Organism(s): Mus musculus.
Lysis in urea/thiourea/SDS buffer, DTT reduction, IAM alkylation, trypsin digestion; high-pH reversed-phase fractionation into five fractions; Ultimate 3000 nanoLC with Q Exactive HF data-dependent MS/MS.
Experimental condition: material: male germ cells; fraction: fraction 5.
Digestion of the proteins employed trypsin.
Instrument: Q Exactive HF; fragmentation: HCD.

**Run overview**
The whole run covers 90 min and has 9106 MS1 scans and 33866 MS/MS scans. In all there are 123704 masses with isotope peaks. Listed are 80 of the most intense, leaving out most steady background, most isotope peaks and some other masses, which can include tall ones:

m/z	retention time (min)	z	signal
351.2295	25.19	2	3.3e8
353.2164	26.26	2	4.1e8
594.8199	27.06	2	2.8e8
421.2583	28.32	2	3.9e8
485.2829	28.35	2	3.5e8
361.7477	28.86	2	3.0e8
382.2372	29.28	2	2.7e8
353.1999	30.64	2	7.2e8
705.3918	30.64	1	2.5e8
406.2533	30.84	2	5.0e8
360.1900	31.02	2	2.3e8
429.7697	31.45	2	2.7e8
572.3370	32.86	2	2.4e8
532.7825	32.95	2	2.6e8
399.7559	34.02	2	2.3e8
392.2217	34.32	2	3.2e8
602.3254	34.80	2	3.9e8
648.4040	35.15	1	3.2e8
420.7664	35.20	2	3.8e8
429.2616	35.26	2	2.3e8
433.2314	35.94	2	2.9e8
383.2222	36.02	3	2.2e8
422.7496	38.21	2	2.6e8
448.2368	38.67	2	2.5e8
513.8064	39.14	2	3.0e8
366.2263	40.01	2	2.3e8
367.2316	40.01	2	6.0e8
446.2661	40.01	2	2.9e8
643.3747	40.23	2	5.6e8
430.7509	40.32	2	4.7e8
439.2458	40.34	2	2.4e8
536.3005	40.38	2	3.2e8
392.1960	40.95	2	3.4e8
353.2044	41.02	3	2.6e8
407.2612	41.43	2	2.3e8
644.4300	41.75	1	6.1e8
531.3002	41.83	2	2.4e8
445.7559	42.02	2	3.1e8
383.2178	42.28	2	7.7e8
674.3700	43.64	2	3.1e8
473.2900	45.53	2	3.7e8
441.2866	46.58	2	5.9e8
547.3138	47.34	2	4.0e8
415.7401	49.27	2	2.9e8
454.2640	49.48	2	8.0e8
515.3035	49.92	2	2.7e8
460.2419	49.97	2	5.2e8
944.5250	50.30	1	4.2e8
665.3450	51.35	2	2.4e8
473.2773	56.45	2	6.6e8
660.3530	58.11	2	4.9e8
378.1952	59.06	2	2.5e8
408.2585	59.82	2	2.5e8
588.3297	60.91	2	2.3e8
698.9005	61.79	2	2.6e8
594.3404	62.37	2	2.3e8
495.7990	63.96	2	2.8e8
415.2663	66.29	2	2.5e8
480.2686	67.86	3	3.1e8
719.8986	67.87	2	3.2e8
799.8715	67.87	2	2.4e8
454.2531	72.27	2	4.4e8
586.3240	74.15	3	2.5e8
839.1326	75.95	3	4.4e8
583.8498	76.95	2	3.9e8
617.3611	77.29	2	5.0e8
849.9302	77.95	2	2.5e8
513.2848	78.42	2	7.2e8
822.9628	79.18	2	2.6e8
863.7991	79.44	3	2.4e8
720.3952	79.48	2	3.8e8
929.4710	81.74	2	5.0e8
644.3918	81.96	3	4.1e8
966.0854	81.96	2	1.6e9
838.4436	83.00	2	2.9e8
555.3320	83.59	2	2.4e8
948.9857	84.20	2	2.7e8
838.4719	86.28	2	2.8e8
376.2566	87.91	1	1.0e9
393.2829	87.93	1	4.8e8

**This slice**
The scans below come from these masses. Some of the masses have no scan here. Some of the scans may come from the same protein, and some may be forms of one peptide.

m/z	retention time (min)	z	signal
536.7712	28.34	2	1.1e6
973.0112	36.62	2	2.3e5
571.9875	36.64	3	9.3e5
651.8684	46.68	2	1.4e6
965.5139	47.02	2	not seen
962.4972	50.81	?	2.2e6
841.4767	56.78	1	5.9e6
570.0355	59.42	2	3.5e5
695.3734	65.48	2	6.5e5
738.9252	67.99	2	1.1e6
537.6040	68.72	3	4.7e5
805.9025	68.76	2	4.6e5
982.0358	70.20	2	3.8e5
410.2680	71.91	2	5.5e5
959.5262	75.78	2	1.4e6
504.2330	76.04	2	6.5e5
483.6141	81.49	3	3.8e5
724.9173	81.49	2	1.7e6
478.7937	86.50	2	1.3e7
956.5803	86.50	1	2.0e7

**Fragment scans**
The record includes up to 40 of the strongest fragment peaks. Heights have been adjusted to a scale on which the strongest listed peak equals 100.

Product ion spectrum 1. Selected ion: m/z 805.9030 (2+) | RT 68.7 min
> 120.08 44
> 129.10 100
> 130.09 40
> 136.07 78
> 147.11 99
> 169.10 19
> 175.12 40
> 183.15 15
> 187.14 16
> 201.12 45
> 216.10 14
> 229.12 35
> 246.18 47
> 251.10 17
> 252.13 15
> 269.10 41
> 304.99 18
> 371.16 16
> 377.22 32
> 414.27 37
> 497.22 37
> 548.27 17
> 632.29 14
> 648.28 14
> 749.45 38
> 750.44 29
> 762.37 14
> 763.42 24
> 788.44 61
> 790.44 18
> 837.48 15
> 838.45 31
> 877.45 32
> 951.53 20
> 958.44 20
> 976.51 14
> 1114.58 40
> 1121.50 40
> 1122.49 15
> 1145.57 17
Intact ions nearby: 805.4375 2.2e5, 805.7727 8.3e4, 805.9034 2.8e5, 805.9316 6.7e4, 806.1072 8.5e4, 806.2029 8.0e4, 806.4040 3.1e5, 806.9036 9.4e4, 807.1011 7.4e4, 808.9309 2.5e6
Peak assignments:
147.11,y(1)
246.18,y(2)
377.22,y(3)
838.45,y(7)
951.53,y(8)
1114.58,y(9)
229.12,b(2)
497.22,b(4)
958.44,b(8)
1121.50,b(9)
129.10,y(1)-H2O
130.09,y(1)-NH3
201.12,a(2)
269.10,internal MH
136.07,imm. Y
Proposed peptide: EVMHYLGQYIMVK (high)

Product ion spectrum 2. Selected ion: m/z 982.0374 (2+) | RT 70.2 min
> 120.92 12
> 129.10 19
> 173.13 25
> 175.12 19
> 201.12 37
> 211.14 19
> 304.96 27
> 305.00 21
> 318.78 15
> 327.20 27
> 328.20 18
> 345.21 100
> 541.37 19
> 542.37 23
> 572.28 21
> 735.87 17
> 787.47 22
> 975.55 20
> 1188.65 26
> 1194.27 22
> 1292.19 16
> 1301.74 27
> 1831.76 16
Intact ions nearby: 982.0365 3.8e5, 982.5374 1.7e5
Peak assignments: -
Proposed peptide: no confident match

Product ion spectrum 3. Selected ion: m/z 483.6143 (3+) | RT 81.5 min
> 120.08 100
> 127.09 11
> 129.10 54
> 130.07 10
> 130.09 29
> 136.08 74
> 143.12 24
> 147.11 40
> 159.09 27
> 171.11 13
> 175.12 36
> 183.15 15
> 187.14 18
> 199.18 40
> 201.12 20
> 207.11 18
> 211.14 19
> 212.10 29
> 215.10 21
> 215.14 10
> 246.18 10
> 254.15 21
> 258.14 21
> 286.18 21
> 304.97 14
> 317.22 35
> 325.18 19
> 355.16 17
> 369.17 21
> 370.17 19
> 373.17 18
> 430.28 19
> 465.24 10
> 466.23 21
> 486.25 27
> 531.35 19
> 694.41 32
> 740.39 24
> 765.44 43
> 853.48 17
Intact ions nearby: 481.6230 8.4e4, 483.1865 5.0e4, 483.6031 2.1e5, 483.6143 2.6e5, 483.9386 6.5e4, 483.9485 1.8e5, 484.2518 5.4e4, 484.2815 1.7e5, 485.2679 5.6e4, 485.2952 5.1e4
Peak assignments:
147.11,y(1)
246.18,y(2)
317.22,y(3)
531.35,y(5)
694.41,y(6)
765.44,y(7)
215.10,b(2)
486.25,b(5)
129.10,y(1)-H2O
130.09,y(1)-NH3
258.14,internal SAV
286.18,internal TIA
136.08,imm. Y
Proposed peptide: VDISAVVAYTIAVK (high)

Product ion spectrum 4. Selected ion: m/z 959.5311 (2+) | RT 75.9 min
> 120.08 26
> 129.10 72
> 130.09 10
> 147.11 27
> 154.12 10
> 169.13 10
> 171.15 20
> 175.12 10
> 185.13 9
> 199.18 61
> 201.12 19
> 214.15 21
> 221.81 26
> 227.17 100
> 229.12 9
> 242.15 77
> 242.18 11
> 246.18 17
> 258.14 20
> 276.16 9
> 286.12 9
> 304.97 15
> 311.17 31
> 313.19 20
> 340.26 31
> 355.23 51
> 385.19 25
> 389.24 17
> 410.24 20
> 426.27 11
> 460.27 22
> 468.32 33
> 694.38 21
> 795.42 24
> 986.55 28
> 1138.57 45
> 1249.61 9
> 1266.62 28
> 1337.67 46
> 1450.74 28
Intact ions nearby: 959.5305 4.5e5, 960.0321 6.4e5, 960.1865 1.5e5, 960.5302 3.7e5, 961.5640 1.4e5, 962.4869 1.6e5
Peak assignments:
147.11,y(1)
276.16,y(2)
389.24,y(3)
460.27,y(4)
694.38,y(6)
795.42,y(7)
1138.57,y(10)
1266.62,y(11)
1337.67,y(12)
1450.74,y(13)
227.17,b(2)
340.26,b(3)
468.32,b(4)
129.10,y(1)-H2O
130.09,y(1)-NH3
258.14,y(2)-H2O
1249.61,y(11)-NH3
199.18,a(2)
185.13,internal LA
214.15,internal LQ-CO
242.15,internal LQ
313.19,internal QLA
355.23,internal LLQ
426.27,internal LQLA
120.08,imm. F
Proposed peptide: LLLQLAQSQQTSFALEK (high)

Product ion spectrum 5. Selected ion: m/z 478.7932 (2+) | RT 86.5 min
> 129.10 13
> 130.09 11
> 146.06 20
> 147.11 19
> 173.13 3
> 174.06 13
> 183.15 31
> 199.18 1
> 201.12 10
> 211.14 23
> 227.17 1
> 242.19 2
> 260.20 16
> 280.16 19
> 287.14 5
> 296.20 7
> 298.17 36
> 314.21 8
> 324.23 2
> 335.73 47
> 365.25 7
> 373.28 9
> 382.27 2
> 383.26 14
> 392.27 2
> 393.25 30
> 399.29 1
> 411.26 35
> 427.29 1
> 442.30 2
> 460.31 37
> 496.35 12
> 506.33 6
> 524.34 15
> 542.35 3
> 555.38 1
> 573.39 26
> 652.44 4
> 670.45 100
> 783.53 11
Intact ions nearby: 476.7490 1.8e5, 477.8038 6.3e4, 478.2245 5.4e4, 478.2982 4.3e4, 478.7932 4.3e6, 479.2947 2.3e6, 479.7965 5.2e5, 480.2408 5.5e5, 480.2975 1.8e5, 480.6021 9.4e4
Peak assignments:
147.11,y(1)
260.20,y(2)
373.28,y(3)
460.31,y(4)
573.39,y(5)
670.45,y(6)
335.73,y(6)(2+)
783.53,y(7)
392.27,y(7)(2+)
174.06,b(1)
287.14,b(2)
129.10,y(1)-H2O
130.09,y(1)-NH3
242.19,y(2)-H2O
442.30,y(4)-H2O
555.38,y(5)-H2O
652.44,y(6)-H2O
383.26,y(7)-H2O(2+)
146.06,a(1)
173.13,internal LS-CO
183.15,internal LP-CO
199.18,internal LL-CO
201.12,internal LS
211.14,internal LP
227.17,internal LL
280.16,internal PLS-H2O
296.20,internal LSL-H2O
298.17,internal PLS
314.21,internal LSL
324.23,internal LPL
411.26,internal LPLS
427.29,internal LSLL
524.34,internal PLSLL
Proposed peptide: [+42.0106]-MLPLSLLK (high)

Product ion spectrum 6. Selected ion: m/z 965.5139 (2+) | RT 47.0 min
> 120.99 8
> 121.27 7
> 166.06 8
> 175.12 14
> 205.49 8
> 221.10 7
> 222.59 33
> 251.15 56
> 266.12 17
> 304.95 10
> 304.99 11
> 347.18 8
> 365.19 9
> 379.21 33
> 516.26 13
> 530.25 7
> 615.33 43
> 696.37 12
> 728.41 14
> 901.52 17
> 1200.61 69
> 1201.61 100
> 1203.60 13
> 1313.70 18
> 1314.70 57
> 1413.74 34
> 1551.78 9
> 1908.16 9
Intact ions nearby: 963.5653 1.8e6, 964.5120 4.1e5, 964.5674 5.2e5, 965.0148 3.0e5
Peak assignments:
175.12,y(1)
1200.61,y(12)
1313.70,y(13)
251.15,b(2)
379.21,b(3)
516.26,b(4)
615.33,b(5)
728.41,b(6)
266.12,internal HQ
365.19,internal QHV
1201.61,y(12) iso1
1314.70,y(13) iso1
Proposed peptide: IHQHVLPQGQGMLSGIGR as its M+2 isotope (fairly high)

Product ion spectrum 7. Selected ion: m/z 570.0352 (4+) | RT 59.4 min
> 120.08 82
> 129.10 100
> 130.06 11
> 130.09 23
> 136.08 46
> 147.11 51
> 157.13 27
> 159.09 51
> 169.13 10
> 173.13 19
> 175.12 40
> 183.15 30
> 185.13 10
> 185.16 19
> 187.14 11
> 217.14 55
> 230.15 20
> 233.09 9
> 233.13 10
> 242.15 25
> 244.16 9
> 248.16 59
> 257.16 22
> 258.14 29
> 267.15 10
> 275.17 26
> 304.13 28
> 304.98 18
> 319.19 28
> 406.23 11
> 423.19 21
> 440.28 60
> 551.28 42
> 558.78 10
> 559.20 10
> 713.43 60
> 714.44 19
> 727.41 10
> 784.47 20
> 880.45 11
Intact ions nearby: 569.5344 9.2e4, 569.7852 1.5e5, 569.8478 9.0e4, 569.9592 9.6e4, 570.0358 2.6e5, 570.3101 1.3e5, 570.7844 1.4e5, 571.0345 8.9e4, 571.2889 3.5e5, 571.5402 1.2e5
Peak assignments: -
Proposed peptide: no reliable match

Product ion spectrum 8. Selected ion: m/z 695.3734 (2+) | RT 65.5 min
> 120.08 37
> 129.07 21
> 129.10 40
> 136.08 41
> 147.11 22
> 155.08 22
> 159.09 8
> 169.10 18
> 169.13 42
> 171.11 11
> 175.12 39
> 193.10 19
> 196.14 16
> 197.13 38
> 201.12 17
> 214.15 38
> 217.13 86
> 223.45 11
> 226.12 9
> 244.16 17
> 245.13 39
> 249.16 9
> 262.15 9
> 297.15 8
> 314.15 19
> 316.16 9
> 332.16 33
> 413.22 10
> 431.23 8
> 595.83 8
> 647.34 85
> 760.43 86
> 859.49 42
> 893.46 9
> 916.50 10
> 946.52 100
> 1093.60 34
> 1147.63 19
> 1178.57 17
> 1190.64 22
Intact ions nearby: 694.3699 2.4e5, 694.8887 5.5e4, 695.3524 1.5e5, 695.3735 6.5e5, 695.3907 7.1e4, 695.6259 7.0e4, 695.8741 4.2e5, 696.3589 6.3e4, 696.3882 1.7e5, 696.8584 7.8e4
Peak assignments:
175.12,y(1)
262.15,y(2)
647.34,y(6)
760.43,y(7)
859.49,y(8)
946.52,y(9)
1093.60,y(10)
1190.64,y(11)
595.83,y(11)(2+)
129.07,b(2)
297.15,b(4)
169.10,internal AP
171.11,internal IG
201.12,internal IS
217.13,internal PF-CO
226.12,internal GAP
245.13,internal PF
314.15,internal PFS-H2O
316.16,internal APF
332.16,internal PFS
431.23,internal PFSV
120.08,imm. F
Proposed peptide: AGAPFSVIGNTISR (high)

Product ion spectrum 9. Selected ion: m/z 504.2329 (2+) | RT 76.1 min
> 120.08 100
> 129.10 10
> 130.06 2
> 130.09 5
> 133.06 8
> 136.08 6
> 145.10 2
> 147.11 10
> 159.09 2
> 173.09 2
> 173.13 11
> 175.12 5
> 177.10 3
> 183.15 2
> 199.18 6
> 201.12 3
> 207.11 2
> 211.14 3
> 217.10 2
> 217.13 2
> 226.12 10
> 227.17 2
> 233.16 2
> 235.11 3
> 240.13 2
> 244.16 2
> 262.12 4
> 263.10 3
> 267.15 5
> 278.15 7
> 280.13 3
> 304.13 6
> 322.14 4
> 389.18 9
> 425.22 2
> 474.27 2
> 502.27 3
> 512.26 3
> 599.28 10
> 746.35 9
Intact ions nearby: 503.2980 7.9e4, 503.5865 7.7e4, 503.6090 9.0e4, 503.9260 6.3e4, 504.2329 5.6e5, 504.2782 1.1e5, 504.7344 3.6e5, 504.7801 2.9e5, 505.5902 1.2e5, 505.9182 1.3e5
Peak assignments:
147.11,y(1)
278.15,y(2)
425.22,y(3)
512.26,y(4)
599.28,y(5)
746.35,y(6)
262.12,b(3)
129.10,y(1)-H2O
130.09,y(1)-NH3
207.11,internal FS-CO
217.10,internal FS-H2O
235.11,internal FS
304.13,internal FSS-H2O
322.14,internal FSS
120.08,imm. F
Proposed peptide: GGFFSSFMK (high)

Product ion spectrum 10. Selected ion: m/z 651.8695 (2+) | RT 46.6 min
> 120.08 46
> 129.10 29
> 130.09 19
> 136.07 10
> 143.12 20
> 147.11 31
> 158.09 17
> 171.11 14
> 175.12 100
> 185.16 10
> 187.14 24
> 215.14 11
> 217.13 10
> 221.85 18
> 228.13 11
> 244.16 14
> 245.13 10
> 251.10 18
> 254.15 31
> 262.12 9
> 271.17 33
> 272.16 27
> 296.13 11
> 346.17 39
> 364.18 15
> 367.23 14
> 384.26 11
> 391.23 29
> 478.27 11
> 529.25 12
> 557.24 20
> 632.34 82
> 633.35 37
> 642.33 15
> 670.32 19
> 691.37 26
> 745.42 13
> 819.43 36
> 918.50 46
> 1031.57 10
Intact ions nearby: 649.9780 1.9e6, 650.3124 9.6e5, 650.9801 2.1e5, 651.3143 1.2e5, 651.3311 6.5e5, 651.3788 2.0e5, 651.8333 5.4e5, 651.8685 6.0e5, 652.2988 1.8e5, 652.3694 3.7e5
Peak assignments:
175.12,y(1)
691.37,y(6)
819.43,y(7)
918.50,y(8)
1031.57,y(9)
171.11,b(2)
272.16,b(3)
158.09,y(1)-NH3
254.15,b(3)-H2O
367.23,b(4)-H2O
143.12,a(2)
244.16,a(3)
Proposed peptide: GITIVQSSQLTR (high)

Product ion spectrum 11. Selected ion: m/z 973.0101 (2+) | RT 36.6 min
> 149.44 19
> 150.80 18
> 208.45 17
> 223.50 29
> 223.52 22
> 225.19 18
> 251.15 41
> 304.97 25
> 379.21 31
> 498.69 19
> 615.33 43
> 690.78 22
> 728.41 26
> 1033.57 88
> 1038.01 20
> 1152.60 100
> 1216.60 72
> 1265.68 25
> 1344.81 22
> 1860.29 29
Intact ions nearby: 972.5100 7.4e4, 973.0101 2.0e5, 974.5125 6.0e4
Peak assignments:
1216.60,y(12)
251.15,b(2)
379.21,b(3)
615.33,b(5)
728.41,b(6)
1152.60,y(12)-CH4SO
Proposed peptide: IHQHVLPQGQGM[+15.9949]LSGIGR as its M+1 isotope (low)

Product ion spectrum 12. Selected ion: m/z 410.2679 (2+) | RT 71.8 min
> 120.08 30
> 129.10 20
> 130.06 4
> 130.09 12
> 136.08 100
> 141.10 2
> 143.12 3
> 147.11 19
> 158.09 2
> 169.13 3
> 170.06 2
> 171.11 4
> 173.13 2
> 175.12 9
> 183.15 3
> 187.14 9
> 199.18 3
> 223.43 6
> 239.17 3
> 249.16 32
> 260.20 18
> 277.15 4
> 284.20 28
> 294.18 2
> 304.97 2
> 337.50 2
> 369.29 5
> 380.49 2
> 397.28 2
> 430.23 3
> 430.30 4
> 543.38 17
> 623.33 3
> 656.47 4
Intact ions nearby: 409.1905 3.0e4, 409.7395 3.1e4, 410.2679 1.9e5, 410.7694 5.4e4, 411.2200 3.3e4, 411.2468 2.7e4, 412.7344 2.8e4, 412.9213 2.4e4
Peak assignments:
147.11,y(1)
260.20,y(2)
430.30,y(4)
543.38,y(5)
656.47,y(6)
277.15,b(2)
129.10,y(1)-H2O
130.09,y(1)-NH3
249.16,a(2)
143.12,internal LG-CO
171.11,internal LG
284.20,internal LLG
397.28,internal LLGL
136.08,imm. Y
Proposed peptide: YLLGLIK (high)

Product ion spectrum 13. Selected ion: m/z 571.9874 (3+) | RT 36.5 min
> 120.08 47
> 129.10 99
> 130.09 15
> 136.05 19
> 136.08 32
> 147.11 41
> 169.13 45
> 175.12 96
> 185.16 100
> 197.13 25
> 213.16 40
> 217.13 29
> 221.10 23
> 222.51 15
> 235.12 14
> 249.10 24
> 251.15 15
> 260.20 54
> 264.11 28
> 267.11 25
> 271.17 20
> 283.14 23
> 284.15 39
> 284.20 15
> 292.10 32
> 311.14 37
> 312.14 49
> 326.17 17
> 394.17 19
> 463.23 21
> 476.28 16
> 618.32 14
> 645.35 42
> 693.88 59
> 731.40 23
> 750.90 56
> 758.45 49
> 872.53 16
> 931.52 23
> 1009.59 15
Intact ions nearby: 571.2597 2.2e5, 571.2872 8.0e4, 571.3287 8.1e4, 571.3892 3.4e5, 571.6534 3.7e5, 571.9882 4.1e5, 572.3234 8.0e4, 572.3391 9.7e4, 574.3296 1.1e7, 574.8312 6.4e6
Peak assignments:
175.12,y(1)
618.32,y(5)
731.40,y(6)
645.35,y(11)(2+)
693.88,y(12)(2+)
750.90,y(13)(2+)
213.16,b(2)
271.17,y(2)-NH3
185.16,a(2)
Proposed peptide: LVNPPARPHLENSLR as its M+1 isotope (fairly high)

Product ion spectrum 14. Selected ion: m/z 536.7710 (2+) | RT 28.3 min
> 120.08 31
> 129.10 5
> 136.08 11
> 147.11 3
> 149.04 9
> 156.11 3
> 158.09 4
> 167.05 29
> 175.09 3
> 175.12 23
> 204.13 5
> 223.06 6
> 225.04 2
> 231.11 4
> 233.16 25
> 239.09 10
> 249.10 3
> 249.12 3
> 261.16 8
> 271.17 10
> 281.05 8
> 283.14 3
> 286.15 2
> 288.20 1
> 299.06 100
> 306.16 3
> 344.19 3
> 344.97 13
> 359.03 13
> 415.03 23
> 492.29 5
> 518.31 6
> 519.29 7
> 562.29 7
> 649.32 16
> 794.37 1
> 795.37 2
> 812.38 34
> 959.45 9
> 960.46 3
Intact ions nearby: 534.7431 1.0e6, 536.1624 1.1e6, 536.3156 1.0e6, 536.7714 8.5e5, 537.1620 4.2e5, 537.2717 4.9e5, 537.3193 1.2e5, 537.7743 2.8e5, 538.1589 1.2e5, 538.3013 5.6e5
Peak assignments:
175.12,y(1)
562.29,y(5)
649.32,y(6)
812.38,y(7)
959.45,y(8)
261.16,b(2)
158.09,y(1)-NH3
286.15,y(2)-NH3
794.37,y(7)-H2O
233.16,a(2)
120.08,imm. F
136.08,imm. Y
Proposed peptide: IFYSSTAQR (high)

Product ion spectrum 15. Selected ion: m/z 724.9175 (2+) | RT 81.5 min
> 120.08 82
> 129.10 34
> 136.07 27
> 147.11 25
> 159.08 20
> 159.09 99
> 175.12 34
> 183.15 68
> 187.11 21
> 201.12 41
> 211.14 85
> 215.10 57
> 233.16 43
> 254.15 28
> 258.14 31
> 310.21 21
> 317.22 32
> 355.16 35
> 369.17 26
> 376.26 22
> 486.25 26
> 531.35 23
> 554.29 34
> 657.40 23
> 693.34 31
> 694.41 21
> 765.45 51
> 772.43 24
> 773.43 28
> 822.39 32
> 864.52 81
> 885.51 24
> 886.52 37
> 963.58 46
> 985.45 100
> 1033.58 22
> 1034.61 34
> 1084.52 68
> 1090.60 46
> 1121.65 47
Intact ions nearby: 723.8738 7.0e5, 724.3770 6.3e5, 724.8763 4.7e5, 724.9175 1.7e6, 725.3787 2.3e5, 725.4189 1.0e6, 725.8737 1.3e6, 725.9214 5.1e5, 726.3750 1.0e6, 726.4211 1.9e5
The same neutral mass as scan 3, at another charge and at about the same time. The peaks in common include scan 3's b(2), b(5), y(1), y(3), y(5), y(6) and y(7).
Peak assignments:
147.11,y(1)
317.22,y(3)
531.35,y(5)
694.41,y(6)
765.45,y(7)
864.52,y(8)
963.58,y(9)
1034.61,y(10)
1121.65,y(11)
215.10,b(2)
486.25,b(5)
129.10,y(1)-H2O
187.11,a(2)
258.14,internal SAV
136.07,imm. Y
Proposed peptide: VDISAVVAYTIAVK (high)

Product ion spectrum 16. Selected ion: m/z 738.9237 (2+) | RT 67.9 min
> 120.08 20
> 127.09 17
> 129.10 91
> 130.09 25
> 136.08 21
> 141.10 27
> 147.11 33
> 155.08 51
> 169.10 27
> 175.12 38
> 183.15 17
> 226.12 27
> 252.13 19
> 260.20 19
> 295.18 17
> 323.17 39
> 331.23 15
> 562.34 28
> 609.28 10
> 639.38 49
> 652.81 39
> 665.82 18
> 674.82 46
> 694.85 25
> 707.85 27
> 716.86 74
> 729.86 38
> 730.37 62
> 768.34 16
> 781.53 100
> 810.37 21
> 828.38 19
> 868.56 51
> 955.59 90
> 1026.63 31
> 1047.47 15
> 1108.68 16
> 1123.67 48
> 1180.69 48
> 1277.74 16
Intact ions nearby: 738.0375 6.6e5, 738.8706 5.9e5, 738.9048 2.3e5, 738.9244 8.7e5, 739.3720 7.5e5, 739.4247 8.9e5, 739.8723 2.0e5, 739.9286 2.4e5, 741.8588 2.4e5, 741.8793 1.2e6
Peak assignments:
175.12,y(1)
781.53,y(7)
868.56,y(8)
955.59,y(9)
1026.63,y(10)
1123.67,y(11)
562.34,y(11)(2+)
1180.69,y(12)
1277.74,y(13)
639.38,y(13)(2+)
226.12,internal GAP
252.13,internal PGP
323.17,internal APGP
Proposed peptide: AGAPGPASSPALLVLR (high)

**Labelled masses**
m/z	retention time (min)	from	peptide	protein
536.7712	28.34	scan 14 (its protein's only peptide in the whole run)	IFYSSTAQR	Hsd17b3 (rests on one peptide)
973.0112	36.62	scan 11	IHQHVLPQGQGM[+15.9949]LSGIGR as its M+1 isotope (uncertain)	Nup133, if the peptide is right
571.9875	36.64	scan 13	LVNPPARPHLENSLR as its M+1 isotope	Fbxo10
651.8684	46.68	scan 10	GITIVQSSQLTR	Fbxo10
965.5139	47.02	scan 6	IHQHVLPQGQGMLSGIGR as its M+2 isotope	Nup133
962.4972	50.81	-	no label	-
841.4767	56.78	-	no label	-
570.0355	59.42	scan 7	no label	-
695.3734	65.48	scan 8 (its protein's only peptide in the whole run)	AGAPFSVIGNTISR	Metap1d (rests on one peptide)
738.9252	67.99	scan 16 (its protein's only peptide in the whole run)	AGAPGPASSPALLVLR	Rnf169 (rests on one peptide)
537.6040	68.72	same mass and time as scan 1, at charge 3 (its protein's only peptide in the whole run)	EVMHYLGQYIMVK	Mdm4 (rests on one peptide)
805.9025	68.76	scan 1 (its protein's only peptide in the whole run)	EVMHYLGQYIMVK	Mdm4 (rests on one peptide)
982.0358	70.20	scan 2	no label	-
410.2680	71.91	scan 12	YLLGLIK	Fbxo10
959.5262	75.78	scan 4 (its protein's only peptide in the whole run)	LLLQLAQSQQTSFALEK	Uncharacterized protein C8orf76 homolog (Q9D2X8) (rests on one peptide)
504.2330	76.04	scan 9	GGFFSSFMK	Abl2
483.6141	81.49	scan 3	VDISAVVAYTIAVK	Supt16h
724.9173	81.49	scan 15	VDISAVVAYTIAVK	Supt16h
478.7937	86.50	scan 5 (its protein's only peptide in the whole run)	[+42.0106]-MLPLSLLK	Lsm4 (rests on one peptide)
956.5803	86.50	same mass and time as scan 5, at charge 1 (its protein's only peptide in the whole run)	[+42.0106]-MLPLSLLK	Lsm4 (rests on one peptide)

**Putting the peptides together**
- Scans 10, 12 and 13: 3 peptides of F-box only protein 10 (Fbxo10, Q7TQF2). These scans cover residues 272-278, 753-764 and 899-913 of its 950 residues.